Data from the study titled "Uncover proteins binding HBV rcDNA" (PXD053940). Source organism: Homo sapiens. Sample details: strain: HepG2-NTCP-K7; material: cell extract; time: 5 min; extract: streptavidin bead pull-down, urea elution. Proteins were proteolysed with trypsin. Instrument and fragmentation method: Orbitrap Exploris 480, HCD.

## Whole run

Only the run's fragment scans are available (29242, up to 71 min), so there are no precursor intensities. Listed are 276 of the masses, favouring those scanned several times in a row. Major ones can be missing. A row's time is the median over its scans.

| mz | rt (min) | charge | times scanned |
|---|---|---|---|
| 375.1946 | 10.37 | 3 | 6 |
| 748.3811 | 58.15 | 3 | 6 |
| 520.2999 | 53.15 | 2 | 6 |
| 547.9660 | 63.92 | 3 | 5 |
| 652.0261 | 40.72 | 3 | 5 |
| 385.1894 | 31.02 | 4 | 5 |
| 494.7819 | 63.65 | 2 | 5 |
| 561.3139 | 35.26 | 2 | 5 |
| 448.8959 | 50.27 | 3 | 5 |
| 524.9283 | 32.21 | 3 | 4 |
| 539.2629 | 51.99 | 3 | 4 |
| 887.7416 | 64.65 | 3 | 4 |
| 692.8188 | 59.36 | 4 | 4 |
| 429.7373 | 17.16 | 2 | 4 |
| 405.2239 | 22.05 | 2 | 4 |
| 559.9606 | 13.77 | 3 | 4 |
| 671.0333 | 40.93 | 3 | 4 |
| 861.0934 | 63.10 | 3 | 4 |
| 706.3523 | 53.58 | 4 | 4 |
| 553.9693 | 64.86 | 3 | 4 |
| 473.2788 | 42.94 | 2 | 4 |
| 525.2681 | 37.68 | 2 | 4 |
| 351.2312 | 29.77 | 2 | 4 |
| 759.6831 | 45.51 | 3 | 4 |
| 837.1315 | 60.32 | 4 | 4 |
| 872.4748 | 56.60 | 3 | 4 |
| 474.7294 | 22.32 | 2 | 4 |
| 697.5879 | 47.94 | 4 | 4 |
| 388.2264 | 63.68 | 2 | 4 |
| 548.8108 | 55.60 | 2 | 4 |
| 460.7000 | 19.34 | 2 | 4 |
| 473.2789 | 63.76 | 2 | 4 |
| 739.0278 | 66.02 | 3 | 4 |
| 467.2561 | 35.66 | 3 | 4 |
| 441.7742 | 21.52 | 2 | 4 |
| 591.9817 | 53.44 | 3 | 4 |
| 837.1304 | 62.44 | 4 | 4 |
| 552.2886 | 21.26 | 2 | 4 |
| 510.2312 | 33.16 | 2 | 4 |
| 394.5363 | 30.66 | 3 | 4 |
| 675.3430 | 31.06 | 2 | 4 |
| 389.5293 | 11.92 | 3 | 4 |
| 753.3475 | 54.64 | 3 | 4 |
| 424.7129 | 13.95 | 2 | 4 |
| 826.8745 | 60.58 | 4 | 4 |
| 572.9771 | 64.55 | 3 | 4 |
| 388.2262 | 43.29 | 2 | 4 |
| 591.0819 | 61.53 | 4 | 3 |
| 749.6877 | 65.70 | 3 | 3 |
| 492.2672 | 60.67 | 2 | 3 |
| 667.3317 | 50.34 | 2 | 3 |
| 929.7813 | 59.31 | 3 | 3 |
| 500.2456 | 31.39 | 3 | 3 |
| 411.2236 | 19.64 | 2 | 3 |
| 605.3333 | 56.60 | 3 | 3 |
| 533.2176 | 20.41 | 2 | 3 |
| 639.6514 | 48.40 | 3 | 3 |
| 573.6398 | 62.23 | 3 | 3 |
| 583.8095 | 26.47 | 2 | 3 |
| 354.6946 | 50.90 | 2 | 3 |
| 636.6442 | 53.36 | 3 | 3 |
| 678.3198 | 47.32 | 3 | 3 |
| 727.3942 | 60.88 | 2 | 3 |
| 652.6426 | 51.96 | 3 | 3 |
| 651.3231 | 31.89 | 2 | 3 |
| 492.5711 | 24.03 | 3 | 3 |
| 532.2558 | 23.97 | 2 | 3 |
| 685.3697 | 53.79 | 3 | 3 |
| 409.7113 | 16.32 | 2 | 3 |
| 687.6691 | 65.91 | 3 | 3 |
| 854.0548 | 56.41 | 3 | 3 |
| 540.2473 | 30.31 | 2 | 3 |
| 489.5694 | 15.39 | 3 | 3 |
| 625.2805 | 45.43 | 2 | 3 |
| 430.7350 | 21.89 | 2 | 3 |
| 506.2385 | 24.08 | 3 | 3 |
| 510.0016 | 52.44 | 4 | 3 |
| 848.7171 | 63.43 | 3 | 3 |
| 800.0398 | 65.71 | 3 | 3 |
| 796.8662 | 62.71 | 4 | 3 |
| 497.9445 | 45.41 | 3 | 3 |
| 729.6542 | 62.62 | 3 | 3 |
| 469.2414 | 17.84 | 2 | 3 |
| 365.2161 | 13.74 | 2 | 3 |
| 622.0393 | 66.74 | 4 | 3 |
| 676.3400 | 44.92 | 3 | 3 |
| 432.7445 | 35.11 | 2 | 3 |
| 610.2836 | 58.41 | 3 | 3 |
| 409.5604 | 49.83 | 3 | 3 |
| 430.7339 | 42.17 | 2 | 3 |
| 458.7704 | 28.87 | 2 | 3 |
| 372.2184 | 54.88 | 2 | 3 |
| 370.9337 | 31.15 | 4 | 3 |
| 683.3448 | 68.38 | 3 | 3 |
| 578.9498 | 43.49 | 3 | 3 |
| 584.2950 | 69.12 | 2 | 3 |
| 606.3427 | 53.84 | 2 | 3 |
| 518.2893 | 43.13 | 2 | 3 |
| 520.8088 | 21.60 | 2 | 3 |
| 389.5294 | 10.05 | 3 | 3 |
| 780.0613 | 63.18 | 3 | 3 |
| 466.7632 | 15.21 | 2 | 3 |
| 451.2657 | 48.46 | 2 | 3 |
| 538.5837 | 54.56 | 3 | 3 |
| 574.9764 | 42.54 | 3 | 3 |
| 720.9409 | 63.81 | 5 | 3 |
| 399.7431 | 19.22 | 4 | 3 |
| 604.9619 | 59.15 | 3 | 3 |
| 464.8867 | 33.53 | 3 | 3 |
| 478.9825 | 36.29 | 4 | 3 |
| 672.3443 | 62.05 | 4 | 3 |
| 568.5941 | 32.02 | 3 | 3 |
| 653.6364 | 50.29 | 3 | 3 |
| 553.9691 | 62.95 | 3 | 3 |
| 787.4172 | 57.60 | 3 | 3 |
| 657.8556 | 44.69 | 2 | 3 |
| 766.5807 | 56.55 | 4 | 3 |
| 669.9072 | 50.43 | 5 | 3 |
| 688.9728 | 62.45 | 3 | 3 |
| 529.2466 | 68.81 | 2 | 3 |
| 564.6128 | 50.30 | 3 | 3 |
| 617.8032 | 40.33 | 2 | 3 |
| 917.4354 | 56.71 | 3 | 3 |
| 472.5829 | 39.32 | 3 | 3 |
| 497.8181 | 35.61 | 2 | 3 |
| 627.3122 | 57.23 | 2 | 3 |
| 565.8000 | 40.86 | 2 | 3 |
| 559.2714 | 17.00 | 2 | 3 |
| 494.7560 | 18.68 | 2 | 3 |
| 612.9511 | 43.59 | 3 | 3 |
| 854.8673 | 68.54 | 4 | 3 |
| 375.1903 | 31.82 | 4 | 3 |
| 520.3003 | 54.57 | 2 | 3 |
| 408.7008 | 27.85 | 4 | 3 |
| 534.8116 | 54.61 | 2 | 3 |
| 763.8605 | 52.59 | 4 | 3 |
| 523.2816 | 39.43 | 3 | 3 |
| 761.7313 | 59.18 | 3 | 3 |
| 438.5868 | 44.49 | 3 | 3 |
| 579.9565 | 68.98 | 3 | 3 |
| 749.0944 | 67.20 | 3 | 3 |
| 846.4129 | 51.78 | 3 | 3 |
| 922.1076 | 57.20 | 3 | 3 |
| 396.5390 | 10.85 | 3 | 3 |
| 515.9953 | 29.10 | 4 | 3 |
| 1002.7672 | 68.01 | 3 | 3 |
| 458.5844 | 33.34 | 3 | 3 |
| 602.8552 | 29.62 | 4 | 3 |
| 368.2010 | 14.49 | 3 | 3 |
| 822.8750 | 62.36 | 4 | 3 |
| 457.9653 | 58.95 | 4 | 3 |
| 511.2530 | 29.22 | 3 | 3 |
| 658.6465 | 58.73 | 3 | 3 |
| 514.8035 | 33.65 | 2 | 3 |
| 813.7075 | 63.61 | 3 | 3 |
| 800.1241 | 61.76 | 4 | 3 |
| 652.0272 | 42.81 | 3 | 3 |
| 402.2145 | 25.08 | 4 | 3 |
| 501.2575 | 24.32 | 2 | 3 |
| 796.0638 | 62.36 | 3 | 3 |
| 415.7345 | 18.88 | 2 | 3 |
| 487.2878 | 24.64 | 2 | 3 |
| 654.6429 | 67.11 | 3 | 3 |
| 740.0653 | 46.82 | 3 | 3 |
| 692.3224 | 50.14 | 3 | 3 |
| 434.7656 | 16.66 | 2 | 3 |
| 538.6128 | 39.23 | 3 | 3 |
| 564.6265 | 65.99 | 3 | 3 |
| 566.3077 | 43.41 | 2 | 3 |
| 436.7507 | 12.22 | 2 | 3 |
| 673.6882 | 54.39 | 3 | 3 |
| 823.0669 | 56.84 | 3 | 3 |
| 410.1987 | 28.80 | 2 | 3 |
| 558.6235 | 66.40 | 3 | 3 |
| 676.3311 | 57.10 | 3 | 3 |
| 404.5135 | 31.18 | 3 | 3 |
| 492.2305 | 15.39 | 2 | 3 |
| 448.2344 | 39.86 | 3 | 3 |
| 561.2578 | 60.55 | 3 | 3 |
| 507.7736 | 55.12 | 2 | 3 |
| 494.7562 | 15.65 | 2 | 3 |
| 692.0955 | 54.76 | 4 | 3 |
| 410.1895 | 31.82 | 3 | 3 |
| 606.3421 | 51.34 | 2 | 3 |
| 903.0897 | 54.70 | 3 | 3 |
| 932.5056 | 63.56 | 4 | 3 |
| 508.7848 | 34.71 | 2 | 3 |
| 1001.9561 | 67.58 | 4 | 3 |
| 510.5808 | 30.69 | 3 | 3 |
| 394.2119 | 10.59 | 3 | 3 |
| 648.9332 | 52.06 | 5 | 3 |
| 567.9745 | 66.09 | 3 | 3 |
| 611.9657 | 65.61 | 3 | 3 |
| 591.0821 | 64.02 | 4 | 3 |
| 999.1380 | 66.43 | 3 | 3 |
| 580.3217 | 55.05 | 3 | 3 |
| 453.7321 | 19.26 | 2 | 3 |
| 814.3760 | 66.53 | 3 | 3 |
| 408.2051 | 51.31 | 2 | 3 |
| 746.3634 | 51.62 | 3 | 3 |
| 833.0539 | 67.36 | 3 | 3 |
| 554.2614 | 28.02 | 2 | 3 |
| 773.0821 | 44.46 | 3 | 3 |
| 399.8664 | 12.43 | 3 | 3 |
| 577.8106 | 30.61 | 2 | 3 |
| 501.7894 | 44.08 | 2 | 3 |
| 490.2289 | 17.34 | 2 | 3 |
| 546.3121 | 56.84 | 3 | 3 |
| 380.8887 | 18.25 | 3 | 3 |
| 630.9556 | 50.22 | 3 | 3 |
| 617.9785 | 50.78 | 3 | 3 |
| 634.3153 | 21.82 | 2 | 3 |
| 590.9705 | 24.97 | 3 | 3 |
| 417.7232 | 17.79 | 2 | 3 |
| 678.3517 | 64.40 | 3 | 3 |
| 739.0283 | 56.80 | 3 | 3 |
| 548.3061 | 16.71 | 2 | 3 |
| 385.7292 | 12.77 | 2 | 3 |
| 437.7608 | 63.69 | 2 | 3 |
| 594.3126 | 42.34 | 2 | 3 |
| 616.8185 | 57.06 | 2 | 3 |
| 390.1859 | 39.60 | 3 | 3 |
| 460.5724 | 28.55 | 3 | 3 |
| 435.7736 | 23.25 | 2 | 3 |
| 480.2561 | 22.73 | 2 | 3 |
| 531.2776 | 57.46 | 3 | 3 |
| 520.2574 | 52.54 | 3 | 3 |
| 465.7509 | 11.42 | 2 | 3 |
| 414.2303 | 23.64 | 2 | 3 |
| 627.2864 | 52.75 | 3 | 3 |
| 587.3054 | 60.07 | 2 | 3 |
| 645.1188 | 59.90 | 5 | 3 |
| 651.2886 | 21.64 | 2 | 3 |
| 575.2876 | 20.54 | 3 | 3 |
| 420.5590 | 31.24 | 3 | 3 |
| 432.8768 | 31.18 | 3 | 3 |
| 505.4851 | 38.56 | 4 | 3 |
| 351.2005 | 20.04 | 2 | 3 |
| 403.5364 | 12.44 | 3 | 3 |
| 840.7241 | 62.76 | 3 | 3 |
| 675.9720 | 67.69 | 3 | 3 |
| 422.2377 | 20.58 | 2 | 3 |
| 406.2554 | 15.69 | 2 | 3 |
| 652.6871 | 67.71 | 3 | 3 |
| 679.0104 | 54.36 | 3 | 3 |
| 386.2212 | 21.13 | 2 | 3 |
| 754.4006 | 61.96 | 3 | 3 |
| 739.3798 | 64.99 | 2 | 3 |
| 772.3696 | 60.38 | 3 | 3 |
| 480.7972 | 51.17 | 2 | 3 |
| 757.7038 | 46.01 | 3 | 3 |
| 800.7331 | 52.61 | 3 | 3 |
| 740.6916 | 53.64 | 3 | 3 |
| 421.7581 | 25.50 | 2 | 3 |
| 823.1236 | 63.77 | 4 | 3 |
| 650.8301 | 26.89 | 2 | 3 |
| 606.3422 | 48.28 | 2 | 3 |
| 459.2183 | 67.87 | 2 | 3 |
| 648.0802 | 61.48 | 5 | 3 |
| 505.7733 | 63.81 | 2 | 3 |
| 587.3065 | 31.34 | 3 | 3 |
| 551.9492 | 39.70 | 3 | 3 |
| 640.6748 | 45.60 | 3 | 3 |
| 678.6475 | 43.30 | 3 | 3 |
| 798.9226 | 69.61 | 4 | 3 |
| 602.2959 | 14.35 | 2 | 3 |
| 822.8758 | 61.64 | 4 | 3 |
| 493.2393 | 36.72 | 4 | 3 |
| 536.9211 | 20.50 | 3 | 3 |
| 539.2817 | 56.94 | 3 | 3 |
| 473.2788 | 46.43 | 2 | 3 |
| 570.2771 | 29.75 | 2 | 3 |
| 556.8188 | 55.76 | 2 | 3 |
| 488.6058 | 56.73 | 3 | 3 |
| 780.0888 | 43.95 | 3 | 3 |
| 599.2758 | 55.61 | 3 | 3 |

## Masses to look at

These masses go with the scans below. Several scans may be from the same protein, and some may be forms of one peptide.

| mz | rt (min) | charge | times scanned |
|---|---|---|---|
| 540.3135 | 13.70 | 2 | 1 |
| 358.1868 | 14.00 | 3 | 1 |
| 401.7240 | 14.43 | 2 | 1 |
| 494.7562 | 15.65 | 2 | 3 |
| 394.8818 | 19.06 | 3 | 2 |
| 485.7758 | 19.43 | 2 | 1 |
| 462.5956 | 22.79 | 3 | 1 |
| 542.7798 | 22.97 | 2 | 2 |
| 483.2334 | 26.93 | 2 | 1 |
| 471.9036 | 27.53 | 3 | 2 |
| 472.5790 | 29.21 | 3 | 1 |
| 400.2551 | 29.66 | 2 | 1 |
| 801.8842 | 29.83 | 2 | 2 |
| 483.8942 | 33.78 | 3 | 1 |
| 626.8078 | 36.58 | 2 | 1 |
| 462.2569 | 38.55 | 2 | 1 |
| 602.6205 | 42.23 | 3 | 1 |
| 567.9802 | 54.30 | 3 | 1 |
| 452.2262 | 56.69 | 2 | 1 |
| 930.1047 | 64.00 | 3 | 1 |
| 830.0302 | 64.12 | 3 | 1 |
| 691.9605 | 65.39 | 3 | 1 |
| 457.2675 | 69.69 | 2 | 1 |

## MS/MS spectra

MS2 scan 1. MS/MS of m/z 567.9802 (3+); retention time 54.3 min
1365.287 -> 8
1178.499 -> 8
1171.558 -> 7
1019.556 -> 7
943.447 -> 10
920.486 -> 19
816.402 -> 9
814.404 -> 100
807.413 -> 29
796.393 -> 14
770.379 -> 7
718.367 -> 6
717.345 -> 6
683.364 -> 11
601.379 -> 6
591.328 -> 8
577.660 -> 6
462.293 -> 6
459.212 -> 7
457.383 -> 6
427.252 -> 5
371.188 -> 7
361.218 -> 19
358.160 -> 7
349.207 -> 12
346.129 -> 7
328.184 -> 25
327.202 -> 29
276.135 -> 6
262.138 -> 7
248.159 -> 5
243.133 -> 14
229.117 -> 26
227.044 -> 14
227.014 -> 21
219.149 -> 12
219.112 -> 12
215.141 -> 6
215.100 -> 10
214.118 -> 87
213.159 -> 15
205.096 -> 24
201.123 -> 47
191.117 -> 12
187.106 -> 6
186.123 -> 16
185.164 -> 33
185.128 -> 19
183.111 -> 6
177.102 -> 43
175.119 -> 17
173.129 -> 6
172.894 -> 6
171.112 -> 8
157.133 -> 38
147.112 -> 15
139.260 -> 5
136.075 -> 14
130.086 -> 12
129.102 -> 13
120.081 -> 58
Fragment ions: 129.102: y1-H2O | 130.086: y1-NH3 | 147.112: y1 | 157.133: a2 | 185.128: b2 | 248.159: y2 | 349.207: y3 | 427.252: b4 | 462.293: y4 | 591.328: y5 | 683.364: b6 | 807.413: y7 | 920.486: y8 | 1019.556: y9
Assignment: AILEQQVLSEELTTK
Probability correct: 0.99
Alternative assignments: none close
From: Microtubule-actin cross-linking factor 1, isoforms 1/2/3/4/5 (MACF1, Q9UPN3)

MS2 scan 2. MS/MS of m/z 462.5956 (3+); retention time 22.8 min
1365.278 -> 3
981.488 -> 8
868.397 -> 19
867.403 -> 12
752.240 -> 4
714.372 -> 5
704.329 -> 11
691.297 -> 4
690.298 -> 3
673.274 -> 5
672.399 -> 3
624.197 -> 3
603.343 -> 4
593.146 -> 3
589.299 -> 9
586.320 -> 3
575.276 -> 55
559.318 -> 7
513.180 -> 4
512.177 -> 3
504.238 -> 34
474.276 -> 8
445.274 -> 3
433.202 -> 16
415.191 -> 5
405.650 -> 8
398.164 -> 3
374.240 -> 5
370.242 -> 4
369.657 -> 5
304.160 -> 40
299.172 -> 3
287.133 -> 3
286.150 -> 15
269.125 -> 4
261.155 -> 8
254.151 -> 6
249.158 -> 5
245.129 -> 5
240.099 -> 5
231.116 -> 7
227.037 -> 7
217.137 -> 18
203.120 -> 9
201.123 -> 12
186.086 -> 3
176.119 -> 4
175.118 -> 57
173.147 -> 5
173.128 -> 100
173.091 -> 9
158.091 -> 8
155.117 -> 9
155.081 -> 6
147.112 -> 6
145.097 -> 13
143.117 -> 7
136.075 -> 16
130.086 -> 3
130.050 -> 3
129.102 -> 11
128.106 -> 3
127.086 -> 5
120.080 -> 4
Fragment ions: 120.080: b2-H2O²⁺ | 129.102: y1-H2O | 130.086: y1-NH3 | 147.112: y1 | 261.155: y2 | 370.242: b3 | 374.240: y3 | 445.274: y4 | 559.318: y5 | 586.320: b5 | 672.399: y6 | 714.372: b6
Assignment: KQISEQLNALNK
Probability correct: 0.90
Alternative assignments: none close
From: Microtubule-actin cross-linking factor 1, isoforms 1/2/3/4/5 (MACF1, Q9UPN3)

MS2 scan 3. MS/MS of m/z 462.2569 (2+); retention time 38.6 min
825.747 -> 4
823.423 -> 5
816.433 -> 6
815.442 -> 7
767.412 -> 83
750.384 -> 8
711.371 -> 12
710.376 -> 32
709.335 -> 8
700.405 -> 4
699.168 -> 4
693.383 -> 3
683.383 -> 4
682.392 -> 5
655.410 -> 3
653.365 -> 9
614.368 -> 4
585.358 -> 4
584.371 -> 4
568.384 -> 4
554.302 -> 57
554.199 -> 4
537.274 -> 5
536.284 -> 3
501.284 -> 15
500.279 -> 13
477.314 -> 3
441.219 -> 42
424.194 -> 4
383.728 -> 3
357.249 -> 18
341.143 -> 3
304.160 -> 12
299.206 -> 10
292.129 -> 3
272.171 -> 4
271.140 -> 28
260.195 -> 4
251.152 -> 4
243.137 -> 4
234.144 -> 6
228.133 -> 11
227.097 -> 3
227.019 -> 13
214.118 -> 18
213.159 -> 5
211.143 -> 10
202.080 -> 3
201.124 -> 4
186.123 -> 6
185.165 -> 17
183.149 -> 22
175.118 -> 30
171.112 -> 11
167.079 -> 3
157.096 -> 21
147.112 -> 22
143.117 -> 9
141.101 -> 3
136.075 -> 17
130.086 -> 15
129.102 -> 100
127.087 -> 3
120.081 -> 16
Fragment ions: 129.102: a1 | 157.096: b1 | 175.118: y1 | 185.165: VL-CO internal | 186.123: a2 | 213.159: VL internal | 214.118: b2 | 271.140: b3 | 304.160: y2 | 424.194: y3-NH3 | 441.219: y3 | 537.274: y4-NH3 | 554.302: y4 | 653.365: y5 | 750.384: y7-NH3 | 767.412: y7
Assignment: (carb)-LGGVLHER
Probability correct: 0.90
Alternative assignments: none close
From: Microtubule-actin cross-linking factor 1, isoforms 1/2/3/4/5 (MACF1, Q9UPN3)

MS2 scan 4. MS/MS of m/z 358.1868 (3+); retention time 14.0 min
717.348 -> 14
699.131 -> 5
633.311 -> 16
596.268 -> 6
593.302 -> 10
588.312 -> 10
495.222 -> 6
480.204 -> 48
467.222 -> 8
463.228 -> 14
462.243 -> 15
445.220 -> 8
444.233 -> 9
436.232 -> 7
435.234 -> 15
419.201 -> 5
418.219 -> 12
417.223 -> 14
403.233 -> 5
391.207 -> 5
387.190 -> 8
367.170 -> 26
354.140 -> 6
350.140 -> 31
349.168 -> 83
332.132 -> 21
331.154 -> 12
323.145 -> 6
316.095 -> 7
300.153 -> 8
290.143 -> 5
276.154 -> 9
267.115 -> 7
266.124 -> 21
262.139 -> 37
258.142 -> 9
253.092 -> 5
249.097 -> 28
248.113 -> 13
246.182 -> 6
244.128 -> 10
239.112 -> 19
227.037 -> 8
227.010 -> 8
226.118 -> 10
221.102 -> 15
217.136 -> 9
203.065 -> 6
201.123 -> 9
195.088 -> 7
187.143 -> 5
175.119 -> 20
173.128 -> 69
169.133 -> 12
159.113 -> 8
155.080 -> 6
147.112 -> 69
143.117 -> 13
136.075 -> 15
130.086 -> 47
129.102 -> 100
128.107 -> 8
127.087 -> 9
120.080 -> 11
Fragment ions: 129.102: y1-H2O | 130.086: y1-NH3 | 147.112: y1 | 203.065: SD internal | 221.102: HT-H2O internal | 239.112: HT internal | 244.128: y2-H2O | 248.113: b2-H2O | 249.097: b2-NH3 | 262.139: y2 | 266.124: b2 | 349.168: y3 | 350.140: b3-NH3 | 367.170: b3 | 462.243: b4-H2O | 463.228: b4-NH3 | 480.204: y4 | 593.302: y5
Assignment: QHTILMSDK
Probability correct: 0.99
Alternative assignments: none close
From: Microtubule-actin cross-linking factor 1, isoforms 1/2/3/4/5 (MACF1, Q9UPN3)

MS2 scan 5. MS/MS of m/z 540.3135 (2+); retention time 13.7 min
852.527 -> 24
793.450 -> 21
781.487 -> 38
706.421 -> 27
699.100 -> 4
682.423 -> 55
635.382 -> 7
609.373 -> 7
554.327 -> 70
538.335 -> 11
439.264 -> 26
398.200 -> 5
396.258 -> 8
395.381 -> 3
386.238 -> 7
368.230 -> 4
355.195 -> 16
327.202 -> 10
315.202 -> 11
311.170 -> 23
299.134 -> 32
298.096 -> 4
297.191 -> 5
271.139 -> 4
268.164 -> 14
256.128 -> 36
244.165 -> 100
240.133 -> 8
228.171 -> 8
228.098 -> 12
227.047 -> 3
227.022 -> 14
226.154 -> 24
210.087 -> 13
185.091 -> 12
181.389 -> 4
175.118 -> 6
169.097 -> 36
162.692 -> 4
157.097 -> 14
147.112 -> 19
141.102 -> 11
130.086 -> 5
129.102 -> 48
Fragment ions: 129.102: y1-H2O | 130.086: y1-NH3 | 141.102: a2 | 147.112: y1 | 169.097: b2 | 226.154: y2-H2O | 240.133: b3 | 244.165: y2 | 297.191: y3-H2O | 311.170: b4 | 315.202: y3 | 368.230: y4-H2O | 386.238: y4 | 398.200: b5 | 554.327: y6 | 682.423: y7
Assignment: APAASKAPAAPK
Probability correct: 0.98
Alternative assignments: none close
From: Protein NYNRIN (NYNRIN, Q9P2P1)

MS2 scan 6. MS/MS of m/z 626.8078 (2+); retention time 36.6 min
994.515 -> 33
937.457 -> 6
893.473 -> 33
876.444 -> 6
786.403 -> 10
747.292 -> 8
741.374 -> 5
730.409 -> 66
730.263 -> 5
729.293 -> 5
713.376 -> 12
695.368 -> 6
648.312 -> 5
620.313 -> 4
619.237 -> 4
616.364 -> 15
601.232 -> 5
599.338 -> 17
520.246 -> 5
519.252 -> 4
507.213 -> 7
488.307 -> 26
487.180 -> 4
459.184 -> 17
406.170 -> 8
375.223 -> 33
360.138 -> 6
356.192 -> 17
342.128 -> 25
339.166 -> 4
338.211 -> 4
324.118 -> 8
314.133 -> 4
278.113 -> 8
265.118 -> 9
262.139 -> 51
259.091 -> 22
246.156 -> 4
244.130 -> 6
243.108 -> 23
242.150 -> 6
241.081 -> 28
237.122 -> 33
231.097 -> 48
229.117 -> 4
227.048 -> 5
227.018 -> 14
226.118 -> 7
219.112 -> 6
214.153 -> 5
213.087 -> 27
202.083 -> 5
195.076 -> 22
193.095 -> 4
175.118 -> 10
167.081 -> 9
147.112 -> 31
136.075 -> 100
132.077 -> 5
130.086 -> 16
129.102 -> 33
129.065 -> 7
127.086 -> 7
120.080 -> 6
Fragment ions: 129.102: y1-H2O | 130.086: y1-NH3 | 136.075: imm. Y | 147.112: y1 | 214.153: QL-CO internal | 229.117: LD internal | 231.097: a2 | 237.122: TY-CO internal | 241.081: b2-H2O | 242.150: QL internal | 243.108: NQ internal | 244.130: y2-H2O | 259.091: b2 | 262.139: y2 | 265.118: TY internal | 278.113: YN internal | 342.128: b3-H2O | 356.192: NQL internal | 360.138: b3 | 375.223: y3 | 406.170: YNQ internal | 488.307: y4 | 519.252: YNQL internal | 599.338: y5-NH3 | 616.364: y5 | 619.237: b5-H2O | 713.376: y6-NH3 | 730.409: y6 | 747.292: b6-H2O | 876.444: y7-NH3 | 893.473: y7 | 994.515: y8
Assignment: EETYNQLLDK
Probability correct: 0.99
Alternative assignments: none close
From: Microtubule-actin cross-linking factor 1, isoforms 1/2/3/4/5 (MACF1, Q9UPN3)

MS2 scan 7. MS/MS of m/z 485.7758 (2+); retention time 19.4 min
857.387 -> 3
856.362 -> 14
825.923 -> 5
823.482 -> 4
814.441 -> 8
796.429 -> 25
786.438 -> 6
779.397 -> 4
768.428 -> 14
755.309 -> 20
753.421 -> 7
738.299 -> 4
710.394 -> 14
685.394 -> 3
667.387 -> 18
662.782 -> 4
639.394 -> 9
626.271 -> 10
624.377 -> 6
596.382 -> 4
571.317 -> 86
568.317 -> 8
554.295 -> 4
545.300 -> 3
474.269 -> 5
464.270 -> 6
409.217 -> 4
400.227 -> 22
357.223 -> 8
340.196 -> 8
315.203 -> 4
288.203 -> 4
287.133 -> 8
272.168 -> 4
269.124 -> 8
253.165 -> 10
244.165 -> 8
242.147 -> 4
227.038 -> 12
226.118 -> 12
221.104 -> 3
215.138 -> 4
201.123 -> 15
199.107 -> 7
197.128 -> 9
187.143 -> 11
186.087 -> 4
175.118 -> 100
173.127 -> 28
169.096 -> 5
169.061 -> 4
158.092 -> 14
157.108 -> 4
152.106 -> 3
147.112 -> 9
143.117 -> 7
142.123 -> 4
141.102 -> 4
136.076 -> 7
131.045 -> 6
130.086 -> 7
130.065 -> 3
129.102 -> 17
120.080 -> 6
Fragment ions: 131.045: b1 | 141.102: PA-CO internal | 157.108: y1-H2O | 158.092: y1-NH3 | 169.096: PA internal | 175.118: y1 | 226.118: b2-H2O | 287.133: y2-NH3 | 400.227: b3 | 474.269: y4 | 554.295: y5-NH3 | 568.317: b5 | 571.317: y5 | 639.394: a6 | 667.387: b6 | 710.394: y6-NH3 | 779.397: b7-NH3 | 796.429: b7 | 823.482: y7-NH3
Assignment: (carb)-SLRPAVER
Probability correct: 0.85
Alternative assignments: none close
From: Microtubule-actin cross-linking factor 1, isoforms 1/2/3/4/5 (MACF1, Q9UPN3)

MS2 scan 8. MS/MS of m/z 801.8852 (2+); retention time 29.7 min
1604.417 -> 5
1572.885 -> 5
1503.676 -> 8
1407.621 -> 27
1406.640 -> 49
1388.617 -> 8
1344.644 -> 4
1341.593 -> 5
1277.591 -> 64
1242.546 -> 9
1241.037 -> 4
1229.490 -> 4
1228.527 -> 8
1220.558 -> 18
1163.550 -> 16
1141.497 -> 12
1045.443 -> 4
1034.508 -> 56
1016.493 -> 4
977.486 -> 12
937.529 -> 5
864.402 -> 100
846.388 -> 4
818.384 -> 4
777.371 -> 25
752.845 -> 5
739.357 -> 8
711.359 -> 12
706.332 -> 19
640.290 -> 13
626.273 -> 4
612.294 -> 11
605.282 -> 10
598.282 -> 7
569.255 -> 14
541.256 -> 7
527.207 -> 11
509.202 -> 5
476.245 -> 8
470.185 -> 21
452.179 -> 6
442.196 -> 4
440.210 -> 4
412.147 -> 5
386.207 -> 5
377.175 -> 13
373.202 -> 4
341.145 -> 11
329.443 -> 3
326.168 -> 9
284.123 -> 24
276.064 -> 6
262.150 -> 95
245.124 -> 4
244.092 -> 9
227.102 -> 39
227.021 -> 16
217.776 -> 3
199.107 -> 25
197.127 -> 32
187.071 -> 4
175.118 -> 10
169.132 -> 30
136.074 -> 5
Fragment ions: 169.132: a2 | 175.118: y1 | 187.071: EG internal | 197.127: b2 | 199.107: PE-CO internal | 227.102: PE internal | 244.092: EGG internal | 245.124: y2-NH3 | 262.150: y2 | 284.123: PEG internal | 326.168: b3 | 341.145: PEGG internal | 377.175: y3 | 440.210: b5 | 470.185: PEGGE internal | 476.245: y4 | 527.207: PEGGEG internal | 541.256: a6 | 569.255: b6 | 598.282: a7 | 605.282: y5 | 626.273: b7 | 706.332: y6 | 711.359: a8 | 739.357: b8 | 777.371: y7 | 846.388: y8-H2O | 864.402: y8 | 977.486: y9 | 1016.493: y10-H2O | 1034.508: y10 | 1163.550: y11 | 1220.558: y12 | 1277.591: y13 | 1341.593: b14 | 1388.617: y14-H2O | 1406.640: y14 | 1503.676: y15
Assignment: VPEGGEGISATEVDSR
Probability correct: 0.99
Alternative assignments: none close
From: Microtubule-actin cross-linking factor 1, isoforms 1/2/3/4/5 (MACF1, Q9UPN3)

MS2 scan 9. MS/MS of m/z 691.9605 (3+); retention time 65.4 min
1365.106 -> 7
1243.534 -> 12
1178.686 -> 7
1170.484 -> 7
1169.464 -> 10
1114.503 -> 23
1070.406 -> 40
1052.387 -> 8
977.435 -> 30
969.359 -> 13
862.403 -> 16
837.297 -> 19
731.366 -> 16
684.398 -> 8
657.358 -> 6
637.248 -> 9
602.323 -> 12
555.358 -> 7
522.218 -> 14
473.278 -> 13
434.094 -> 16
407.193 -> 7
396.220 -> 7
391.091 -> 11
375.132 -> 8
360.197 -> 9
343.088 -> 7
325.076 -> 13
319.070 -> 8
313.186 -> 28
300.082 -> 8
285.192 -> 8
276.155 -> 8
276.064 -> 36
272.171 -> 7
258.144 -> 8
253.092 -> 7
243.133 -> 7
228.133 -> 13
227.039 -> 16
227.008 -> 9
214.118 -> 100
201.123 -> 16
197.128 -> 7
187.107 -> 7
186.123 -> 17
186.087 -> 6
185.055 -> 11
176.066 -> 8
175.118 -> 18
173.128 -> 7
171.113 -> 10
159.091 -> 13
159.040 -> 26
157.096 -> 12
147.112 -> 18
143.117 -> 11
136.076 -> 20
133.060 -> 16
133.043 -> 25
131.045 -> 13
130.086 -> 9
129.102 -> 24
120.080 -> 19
Fragment ions: 131.045: a1 | 133.043: imm. C(cam) | 159.040: b1 | 175.118: y1 | 319.070: b2 | 360.197: y3 | 375.132: C(cam)DV internal | 434.094: b3 | 473.278: y4 | 602.323: y5 | 731.366: y6 | 862.403: y7 | 977.435: y8 | 1114.503: y9 | 1243.534: y10
Assignment: (carb)-DC(cam)DVQGLEHDMEEINAR
Probability correct: 0.85
Alternative assignments: none close
From: Microtubule-actin cross-linking factor 1, isoforms 1/2/3/4/5 (MACF1, Q9UPN3)

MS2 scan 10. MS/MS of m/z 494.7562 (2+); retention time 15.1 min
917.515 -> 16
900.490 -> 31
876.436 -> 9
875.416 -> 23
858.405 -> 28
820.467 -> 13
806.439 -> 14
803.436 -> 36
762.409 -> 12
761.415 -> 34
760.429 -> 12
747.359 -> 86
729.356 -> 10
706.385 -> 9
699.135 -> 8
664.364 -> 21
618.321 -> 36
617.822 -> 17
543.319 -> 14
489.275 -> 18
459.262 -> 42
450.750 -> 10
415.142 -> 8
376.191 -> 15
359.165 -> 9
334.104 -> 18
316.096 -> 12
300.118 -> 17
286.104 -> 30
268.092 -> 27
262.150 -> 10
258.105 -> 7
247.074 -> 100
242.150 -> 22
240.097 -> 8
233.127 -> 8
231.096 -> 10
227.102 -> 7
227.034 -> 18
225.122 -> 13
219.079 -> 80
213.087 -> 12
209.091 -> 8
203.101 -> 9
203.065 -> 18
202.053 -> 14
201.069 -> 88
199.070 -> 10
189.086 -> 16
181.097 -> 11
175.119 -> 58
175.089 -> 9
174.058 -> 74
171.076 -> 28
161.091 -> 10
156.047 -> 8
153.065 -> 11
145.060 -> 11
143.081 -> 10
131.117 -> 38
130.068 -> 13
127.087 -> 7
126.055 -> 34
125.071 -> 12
Fragment ions: 175.119: y1 | 225.122: b2-NH3 | 242.150: b2 | 262.150: y2 | 359.165: y3-NH3 | 376.191: y3 | 489.275: y4 | 618.321: y5 | 729.356: y6-H2O | 747.359: y6 | 875.416: y7
Assignment: IQEELNSR
Probability correct: 0.99
Alternative assignments: none close
From: Microtubule-actin cross-linking factor 1, isoforms 1/2/3/4/5 (MACF1, Q9UPN3)

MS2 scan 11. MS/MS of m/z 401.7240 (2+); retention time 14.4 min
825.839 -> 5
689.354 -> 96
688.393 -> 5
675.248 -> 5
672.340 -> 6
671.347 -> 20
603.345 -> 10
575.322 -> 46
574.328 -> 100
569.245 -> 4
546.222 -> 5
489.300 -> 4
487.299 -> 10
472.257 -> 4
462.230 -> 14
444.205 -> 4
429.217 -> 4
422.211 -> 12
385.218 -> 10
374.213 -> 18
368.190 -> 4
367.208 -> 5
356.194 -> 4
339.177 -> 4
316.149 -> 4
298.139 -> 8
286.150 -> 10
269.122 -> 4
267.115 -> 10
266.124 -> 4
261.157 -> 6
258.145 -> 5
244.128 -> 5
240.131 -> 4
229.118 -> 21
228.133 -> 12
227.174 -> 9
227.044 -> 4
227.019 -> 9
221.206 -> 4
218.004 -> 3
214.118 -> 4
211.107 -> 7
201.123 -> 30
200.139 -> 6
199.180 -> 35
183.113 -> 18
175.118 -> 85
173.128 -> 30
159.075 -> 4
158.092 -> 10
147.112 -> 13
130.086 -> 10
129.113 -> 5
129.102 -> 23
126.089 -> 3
Fragment ions: 129.113: imm. R | 158.092: y1-NH3 | 175.118: y1 | 201.123: a2 | 211.107: b2-H2O | 229.118: b2 | 298.139: b3-H2O | 316.149: b3 | 374.213: y3 | 444.205: DSLQ internal | 487.299: y4 | 574.328: y5 | 671.347: y6-H2O | 689.354: y6
Assignment: IDSLQAR
Probability correct: 0.95
Alternative assignments: none close
From: a variant or close relative of Microtubule-actin cross-linking factor 1, isoforms 1/2/3/4/5 (MACF1, Q9UPN3)

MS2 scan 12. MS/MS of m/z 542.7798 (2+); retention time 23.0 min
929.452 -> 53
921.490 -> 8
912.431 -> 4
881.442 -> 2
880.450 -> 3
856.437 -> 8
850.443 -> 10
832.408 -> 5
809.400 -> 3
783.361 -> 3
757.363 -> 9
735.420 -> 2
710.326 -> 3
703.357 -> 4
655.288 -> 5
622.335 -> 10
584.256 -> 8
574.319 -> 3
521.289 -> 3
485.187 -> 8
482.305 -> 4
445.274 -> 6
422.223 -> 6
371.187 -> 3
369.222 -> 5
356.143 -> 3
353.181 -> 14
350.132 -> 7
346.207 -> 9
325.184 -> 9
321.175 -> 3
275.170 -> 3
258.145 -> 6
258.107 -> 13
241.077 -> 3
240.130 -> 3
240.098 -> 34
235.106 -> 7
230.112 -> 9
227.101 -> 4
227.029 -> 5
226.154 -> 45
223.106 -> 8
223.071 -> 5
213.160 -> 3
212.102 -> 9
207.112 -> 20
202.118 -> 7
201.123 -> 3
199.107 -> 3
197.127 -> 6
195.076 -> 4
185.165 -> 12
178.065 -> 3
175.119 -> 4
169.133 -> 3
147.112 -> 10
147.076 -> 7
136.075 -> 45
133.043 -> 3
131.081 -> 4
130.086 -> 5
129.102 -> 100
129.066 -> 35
Fragment ions: 129.102: y1-H2O | 130.086: y1-NH3 | 136.075: imm. Y | 147.112: y1 | 207.112: a2 | 235.106: b2 | 321.175: y3 | 350.132: b3 | 422.223: y4 | 521.289: y5 | 622.335: y6 | 735.420: y7 | 850.443: y8 | 921.490: y9
Assignment: YADITVTSSK
Probability correct: 0.99
Alternative assignments: none close
From: Microtubule-actin cross-linking factor 1, isoforms 1/2/3/4/5 (MACF1, Q9UPN3)

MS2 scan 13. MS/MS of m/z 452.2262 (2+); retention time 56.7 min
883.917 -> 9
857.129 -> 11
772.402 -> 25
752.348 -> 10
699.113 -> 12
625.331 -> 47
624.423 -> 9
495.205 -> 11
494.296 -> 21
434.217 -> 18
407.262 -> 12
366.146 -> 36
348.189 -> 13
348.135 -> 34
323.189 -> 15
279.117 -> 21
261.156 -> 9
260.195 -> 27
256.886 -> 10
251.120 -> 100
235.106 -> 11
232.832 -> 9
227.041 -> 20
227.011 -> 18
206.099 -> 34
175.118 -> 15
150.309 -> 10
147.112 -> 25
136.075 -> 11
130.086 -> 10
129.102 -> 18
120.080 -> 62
Fragment ions: 120.080: imm. F | 129.102: y1-H2O | 130.086: y1-NH3 | 147.112: y1 | 235.106: SF internal | 251.120: a2 | 260.195: y2 | 261.156: FL internal | 279.117: b2 | 348.135: FMS-H2O internal | 348.189: SFL internal | 366.146: FMS internal | 407.262: y3 | 494.296: y4 | 625.331: y5 | 772.402: y6
Assignment: MFMSFLK
Probability correct: 0.99
Alternative assignments: none close
From: Transformation/transcription domain-associated protein (TRRAP, Q9Y4A5)

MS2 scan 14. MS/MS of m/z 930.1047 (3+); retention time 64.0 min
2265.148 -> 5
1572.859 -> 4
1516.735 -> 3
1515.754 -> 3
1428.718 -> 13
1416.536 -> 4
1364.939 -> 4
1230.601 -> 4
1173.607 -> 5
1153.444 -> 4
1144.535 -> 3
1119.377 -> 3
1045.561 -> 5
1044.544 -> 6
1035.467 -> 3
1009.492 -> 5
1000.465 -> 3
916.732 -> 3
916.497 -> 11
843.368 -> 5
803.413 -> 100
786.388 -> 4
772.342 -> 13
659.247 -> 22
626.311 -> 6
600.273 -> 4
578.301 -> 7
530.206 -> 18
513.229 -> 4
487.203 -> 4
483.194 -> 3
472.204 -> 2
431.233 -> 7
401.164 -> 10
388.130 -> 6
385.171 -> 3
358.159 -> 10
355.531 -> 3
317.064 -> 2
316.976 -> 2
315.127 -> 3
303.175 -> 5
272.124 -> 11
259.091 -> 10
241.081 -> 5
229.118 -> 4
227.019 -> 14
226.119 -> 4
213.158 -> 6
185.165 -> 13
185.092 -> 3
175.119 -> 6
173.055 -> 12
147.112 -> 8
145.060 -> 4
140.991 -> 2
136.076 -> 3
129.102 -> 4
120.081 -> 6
Fragment ions: 120.081: imm. F | 145.060: a1 | 173.055: b1 | 175.119: y1 | 185.092: SP internal | 226.119: PQ internal | 229.118: VE internal | 241.081: EE-H2O internal | 259.091: EE internal | 272.124: b2 | 303.175: y2 | 315.127: GEQ internal | 358.159: VEE internal | 385.171: PTGE internal | 388.130: EEE internal | 401.164: b3 | 431.233: y3 | 487.203: VEEE internal | 513.229: PTGEQ internal | 530.206: b4 | 578.301: y4 | 626.311: PTGEQI internal | 659.247: b5 | 772.342: b6 | 786.388: y6-NH3 | 803.413: y6 | 843.368: b7 | 916.497: y7 | 1000.465: y19-NH3²⁺ | 1044.544: y8 | 1173.607: y9 | 1230.601: y10 | 1428.718: y12 | 1515.754: y13
Assignment: (carb)-EVEEELATSGGQSPTGEQIPQFQQR
Probability correct: 0.90
Alternative assignments: none close
From: Microtubule-actin cross-linking factor 1, isoforms 1/2/3/4/5 (MACF1, Q9UPN3)

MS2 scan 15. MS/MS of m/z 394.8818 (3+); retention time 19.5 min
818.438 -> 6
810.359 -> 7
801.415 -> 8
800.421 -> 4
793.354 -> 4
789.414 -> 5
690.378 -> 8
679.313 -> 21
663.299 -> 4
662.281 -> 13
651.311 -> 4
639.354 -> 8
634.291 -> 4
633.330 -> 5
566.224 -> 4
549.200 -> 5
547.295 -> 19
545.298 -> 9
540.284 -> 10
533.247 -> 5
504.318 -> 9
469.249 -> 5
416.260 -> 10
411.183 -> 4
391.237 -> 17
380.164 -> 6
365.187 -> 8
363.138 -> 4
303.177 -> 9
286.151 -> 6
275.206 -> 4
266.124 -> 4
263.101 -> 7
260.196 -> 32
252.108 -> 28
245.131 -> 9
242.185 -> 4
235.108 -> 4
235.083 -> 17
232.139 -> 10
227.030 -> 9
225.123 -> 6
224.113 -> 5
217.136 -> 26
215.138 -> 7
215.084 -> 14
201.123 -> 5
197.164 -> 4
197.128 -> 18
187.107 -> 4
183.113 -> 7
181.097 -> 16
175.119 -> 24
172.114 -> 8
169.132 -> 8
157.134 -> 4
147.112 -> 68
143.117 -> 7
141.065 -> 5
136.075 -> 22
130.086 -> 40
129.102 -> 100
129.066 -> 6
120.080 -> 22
Fragment ions: 129.102: y1-H2O | 130.086: y1-NH3 | 147.112: y1 | 242.185: y2-H2O | 260.196: y2 | 365.187: b3 | 380.164: NHQ internal | 391.237: y3 | 469.249: y8-H2O²⁺ | 504.318: y4 | 533.247: b5-NH3 | 662.281: b6-NH3 | 679.313: b6 | 690.378: y6 | 800.421: y7-H2O | 801.415: y7-NH3 | 818.438: y7
Assignment: LNHQGELMLK
Probability correct: 0.99
Alternative assignments: none close
From: Microtubule-actin cross-linking factor 1, isoforms 1/2/3/4/5 (MACF1, Q9UPN3)

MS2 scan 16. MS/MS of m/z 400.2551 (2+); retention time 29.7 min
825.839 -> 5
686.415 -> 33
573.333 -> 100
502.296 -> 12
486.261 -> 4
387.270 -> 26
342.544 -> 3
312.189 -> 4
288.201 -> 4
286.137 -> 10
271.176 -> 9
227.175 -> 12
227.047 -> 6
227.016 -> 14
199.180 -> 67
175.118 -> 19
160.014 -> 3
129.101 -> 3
Fragment ions: 175.118: y1 | 199.180: a2 | 227.175: b2 | 271.176: y2-NH3 | 286.137: ADV internal | 288.201: y2 | 387.270: y3 | 502.296: y4 | 573.333: y5 | 686.415: y6
Assignment: IIADVIR
Probability correct: 0.99
Alternative assignments: none close
From: Bifunctional 3'-5' exonuclease/ATP-dependent helicase WRN (WRN, Q14191)

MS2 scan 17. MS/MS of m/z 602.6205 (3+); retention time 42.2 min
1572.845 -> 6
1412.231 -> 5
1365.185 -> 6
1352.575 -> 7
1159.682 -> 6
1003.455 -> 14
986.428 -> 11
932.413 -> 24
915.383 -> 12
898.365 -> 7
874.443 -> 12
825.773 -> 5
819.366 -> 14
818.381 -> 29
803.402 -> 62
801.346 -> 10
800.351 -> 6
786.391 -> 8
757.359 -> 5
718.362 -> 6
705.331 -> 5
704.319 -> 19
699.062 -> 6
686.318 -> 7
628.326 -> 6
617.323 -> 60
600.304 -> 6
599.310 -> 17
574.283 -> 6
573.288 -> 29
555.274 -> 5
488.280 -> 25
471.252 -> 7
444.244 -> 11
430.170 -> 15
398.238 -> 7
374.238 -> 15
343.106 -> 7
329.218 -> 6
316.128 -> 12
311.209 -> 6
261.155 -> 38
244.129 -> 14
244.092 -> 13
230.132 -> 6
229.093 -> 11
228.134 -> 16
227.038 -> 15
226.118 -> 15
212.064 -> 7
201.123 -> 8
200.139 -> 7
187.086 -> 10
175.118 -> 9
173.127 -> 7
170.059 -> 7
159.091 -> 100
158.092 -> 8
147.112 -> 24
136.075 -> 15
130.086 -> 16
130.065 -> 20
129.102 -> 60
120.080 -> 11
Fragment ions: 129.102: y1-H2O | 130.086: y1-NH3 | 147.112: y1 | 159.091: imm. W | 173.127: SI-CO internal | 200.139: NL-CO internal | 201.123: SI internal | 228.134: NL internal | 229.093: NN internal | 244.092: EN internal | 244.129: y2-NH3 | 261.155: y2 | 311.209: b3-H2O | 316.128: WE internal | 329.218: b3 | 374.238: y3 | 430.170: WEN internal | 444.244: b4 | 471.252: y4-NH3 | 488.280: y4 | 555.274: b5-H2O | 573.288: b5 | 599.310: y5-H2O | 600.304: y5-NH3 | 617.323: y5 | 686.318: b6-H2O | 704.319: b6 | 800.351: b7-H2O | 801.346: b7-NH3 | 803.402: y6 | 818.381: b7 | 874.443: y7 | 915.383: b8-NH3 | 932.413: b8 | 986.428: b9-NH3 | 1003.455: b9
Assignment: KSIDEMNNAWENLNK
Probability correct: 0.99
Alternative assignments: none close
From: Microtubule-actin cross-linking factor 1, isoforms 1/2/3/4/5 (MACF1, Q9UPN3)

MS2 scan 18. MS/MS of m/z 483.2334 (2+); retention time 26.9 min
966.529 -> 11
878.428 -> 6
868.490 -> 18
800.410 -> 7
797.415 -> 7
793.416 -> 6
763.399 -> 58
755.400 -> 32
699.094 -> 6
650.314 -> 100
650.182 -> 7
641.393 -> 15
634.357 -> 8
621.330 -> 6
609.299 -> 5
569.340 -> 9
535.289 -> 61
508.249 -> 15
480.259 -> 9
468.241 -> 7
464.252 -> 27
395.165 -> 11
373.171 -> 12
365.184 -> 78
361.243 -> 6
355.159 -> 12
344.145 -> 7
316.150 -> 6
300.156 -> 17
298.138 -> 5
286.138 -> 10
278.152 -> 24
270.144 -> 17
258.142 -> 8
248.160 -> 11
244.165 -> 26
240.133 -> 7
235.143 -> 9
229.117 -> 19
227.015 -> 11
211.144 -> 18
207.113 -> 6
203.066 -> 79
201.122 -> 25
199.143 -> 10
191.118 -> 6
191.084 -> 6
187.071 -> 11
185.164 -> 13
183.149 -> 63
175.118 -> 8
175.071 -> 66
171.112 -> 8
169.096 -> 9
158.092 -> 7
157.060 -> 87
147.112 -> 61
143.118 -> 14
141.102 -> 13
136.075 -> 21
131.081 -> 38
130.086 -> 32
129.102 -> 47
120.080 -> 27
Fragment ions: 129.102: y1-H2O | 130.086: y1-NH3 | 143.118: AV-CO internal | 147.112: y1 | 171.112: AV internal | 175.071: a2 | 187.071: DA internal | 201.122: DL-CO internal | 203.066: b2 | 229.117: DL internal | 240.133: AVS-H2O internal | 258.142: AVS internal | 278.152: y2 | 286.138: DAV internal | 298.138: b3-H2O | 300.156: LDA internal | 316.150: b3 | 344.145: DLD internal | 365.184: y3 | 373.171: DAVS internal | 464.252: y4 | 535.289: y5 | 650.314: y6 | 763.399: y7 | 878.428: y8
Assignment: SDLDAVSMK
Probability correct: 0.99
Alternative assignments: none close
From: Microtubule-actin cross-linking factor 1, isoforms 1/2/3/4/5 (MACF1, Q9UPN3)

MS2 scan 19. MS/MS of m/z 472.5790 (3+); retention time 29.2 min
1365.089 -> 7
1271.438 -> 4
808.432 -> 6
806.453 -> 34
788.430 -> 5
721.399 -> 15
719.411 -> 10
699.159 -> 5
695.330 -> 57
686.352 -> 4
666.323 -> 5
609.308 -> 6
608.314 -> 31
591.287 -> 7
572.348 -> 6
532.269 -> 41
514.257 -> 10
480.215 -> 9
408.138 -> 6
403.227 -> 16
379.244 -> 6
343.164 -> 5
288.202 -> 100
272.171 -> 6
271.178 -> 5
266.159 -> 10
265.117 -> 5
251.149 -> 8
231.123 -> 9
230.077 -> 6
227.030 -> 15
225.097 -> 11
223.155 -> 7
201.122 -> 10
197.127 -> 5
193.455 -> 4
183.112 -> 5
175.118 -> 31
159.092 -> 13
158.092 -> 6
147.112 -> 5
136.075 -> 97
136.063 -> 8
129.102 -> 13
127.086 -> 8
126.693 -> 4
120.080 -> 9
Fragment ions: 136.075: imm. Y | 158.092: y1-NH3 | 175.118: y1 | 223.155: HI-CO internal | 230.077: ND internal | 251.149: HI internal | 266.159: b2 | 271.178: y2-NH3 | 288.202: y2 | 379.244: b3 | 403.227: y3 | 408.138: YED internal | 480.215: HIND internal | 514.257: y4-H2O | 532.269: y4 | 591.287: b5-NH3 | 608.314: b5 | 695.330: y5 | 721.399: b6
Assignment: KHINDLYEDLR
Probability correct: 0.99
Alternative assignments: none close
From: Microtubule-actin cross-linking factor 1, isoforms 1/2/3/4/5 (MACF1, Q9UPN3)

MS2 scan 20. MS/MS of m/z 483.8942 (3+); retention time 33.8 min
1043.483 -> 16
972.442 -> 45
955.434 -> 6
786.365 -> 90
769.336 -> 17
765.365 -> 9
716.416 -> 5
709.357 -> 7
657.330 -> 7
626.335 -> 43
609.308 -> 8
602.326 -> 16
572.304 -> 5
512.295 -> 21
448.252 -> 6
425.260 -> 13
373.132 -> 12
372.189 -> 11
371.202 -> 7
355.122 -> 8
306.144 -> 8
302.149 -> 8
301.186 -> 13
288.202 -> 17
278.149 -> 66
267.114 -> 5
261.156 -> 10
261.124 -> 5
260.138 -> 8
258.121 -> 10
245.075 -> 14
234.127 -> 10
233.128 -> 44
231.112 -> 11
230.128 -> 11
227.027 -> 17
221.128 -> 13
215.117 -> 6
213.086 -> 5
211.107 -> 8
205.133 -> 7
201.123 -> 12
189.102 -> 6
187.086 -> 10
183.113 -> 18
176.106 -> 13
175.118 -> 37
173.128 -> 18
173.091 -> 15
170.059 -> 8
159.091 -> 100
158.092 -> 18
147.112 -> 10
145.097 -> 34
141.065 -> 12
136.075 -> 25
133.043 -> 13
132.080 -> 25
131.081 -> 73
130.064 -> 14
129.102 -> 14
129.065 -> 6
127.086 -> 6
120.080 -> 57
Fragment ions: 129.102: y1-H2O | 131.081: y2²⁺ | 133.043: imm. C(cam) | 147.112: y1 | 159.091: imm. W | 258.121: b4²⁺ | 261.156: y2 | 371.202: y3-H2O | 372.189: y3-NH3 | 602.326: y5
Assignment: KC(cam)PEWM(ox)NVQNK
Probability correct: 0.80
Alternative assignments: none close
From: Bifunctional 3'-5' exonuclease/ATP-dependent helicase WRN (WRN, Q14191), if the peptide is right

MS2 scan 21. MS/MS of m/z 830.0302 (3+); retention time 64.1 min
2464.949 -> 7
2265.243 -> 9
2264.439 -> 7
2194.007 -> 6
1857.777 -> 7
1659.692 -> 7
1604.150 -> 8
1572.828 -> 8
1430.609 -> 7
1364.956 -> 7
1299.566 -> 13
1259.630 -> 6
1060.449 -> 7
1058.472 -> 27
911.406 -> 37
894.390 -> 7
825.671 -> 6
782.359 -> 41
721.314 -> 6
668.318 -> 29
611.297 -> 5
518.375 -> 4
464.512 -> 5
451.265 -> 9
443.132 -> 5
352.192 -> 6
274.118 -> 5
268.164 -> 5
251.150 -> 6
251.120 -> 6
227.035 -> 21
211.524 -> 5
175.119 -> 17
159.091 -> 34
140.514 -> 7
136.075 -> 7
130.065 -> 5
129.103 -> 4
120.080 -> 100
Fragment ions: 120.080: imm. F | 136.075: imm. Y | 159.091: imm. W | 175.119: y1 | 251.150: LH internal | 274.118: b3-H2O | 451.265: y3 | 611.297: y4 | 668.318: y5 | 782.359: y6 | 894.390: y7-NH3 | 911.406: y7 | 1058.472: y8 | 1299.566: b12 | 1430.609: b13 | 1659.692: y14
Assignment: GSFWTLHPDSGNMFENGC(cam)YLR
Probability correct: 0.90
Alternative assignments: none close
From: Isoform 2 of Hepatocyte nuclear factor 3-beta (FOXA2, Q9Y261-2) (or a close relative)

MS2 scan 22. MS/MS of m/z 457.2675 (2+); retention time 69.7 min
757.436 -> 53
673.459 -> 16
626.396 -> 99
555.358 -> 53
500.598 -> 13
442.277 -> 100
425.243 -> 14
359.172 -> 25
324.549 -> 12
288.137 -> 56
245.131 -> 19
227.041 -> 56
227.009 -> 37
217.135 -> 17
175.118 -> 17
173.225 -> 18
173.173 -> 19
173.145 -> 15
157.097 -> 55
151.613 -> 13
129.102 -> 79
Fragment ions: 129.102: a1 | 157.097: b1 | 175.118: y1 | 288.137: b2 | 359.172: b3 | 425.243: y4-NH3 | 442.277: y4 | 555.358: y5 | 626.396: y6 | 757.436: y7
Assignment: (carb)-LMALGPIR
Probability correct: 0.85
Alternative assignments: none close
From: Microtubule-actin cross-linking factor 1, isoforms 1/2/3/4/5 (MACF1, Q9UPN3)

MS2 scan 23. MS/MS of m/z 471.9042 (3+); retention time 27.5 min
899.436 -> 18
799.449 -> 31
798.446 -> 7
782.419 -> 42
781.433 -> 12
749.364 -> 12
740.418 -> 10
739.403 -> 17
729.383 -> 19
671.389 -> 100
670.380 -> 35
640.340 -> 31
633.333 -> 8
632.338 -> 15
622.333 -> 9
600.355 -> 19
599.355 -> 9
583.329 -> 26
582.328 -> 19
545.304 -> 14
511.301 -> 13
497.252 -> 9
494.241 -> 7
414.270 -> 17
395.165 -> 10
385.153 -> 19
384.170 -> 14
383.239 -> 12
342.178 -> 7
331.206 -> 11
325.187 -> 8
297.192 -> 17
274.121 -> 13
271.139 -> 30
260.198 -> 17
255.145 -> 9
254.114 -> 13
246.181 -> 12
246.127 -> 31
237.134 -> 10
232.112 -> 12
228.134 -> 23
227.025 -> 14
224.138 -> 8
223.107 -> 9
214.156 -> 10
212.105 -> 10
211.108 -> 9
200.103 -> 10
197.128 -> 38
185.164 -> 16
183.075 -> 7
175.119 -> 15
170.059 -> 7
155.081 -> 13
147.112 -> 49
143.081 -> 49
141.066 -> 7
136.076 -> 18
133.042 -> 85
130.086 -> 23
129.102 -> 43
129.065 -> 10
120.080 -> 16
Fragment ions: 129.102: y1-H2O | 130.086: y1-NH3 | 133.042: imm. C(cam) | 147.112: y1 | 214.156: a2 | 224.138: b2-H2O | 246.181: y2 | 383.239: y3 | 384.170: b3-H2O | 385.153: b3-NH3 | 497.252: b4-H2O | 511.301: y4 | 622.333: y5-H2O | 640.340: y5 | 739.403: y6 | 899.436: y7
Assignment: QLC(cam)LC(cam)VEQHVK
Probability correct: 0.99
Alternative assignments: none close
From: Microtubule-actin cross-linking factor 1, isoforms 1/2/3/4/5 (MACF1, Q9UPN3)

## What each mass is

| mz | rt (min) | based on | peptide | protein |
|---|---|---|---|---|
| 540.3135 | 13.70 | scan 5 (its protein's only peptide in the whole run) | APAASKAPAAPK | NYNRIN (rests on one peptide) |
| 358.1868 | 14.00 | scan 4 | QHTILMSDK | MACF1 |
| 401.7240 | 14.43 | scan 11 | IDSLQAR | a variant or close relative of MACF1 |
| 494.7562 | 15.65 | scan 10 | IQEELNSR | MACF1 |
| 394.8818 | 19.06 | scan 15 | LNHQGELMLK | MACF1 |
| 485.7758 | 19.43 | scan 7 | (carb)-SLRPAVER | MACF1 |
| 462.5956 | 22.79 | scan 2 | KQISEQLNALNK | MACF1 |
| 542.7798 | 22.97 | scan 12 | YADITVTSSK | MACF1 |
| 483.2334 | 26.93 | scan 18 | SDLDAVSMK | MACF1 |
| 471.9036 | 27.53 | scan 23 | QLC(cam)LC(cam)VEQHVK | MACF1 |
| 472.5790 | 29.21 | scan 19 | KHINDLYEDLR | MACF1 |
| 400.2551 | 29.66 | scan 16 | IIADVIR | WRN |
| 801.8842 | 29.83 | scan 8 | VPEGGEGISATEVDSR | MACF1 |
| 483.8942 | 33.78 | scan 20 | KC(cam)PEWM(ox)NVQNK (uncertain) | WRN, if the peptide is right |
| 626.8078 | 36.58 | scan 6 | EETYNQLLDK | MACF1 |
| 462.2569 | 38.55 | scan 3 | (carb)-LGGVLHER | MACF1 |
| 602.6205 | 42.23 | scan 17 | KSIDEMNNAWENLNK | MACF1 |
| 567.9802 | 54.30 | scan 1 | AILEQQVLSEELTTK | MACF1 |
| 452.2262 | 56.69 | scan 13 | MFMSFLK | TRRAP |
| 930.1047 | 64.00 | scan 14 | (carb)-EVEEELATSGGQSPTGEQIPQFQQR | MACF1 |
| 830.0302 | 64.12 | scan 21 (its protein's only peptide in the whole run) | GSFWTLHPDSGNMFENGC(cam)YLR | FOXA2 (or a close relative) (rests on one peptide) |
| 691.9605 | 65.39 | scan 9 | (carb)-DC(cam)DVQGLEHDMEEINAR | MACF1 |
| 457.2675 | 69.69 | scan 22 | (carb)-LMALGPIR | MACF1 |

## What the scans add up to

- Scans 1, 2, 3, 4, 6, 7, 8, 9, 10, 11, 12, 14, 15, 17, 18, 19, 22 and 23: 18 peptides of Microtubule-actin cross-linking factor 1, isoforms 1/2/3/4/5 (MACF1, Q9UPN3) or of its close relatives.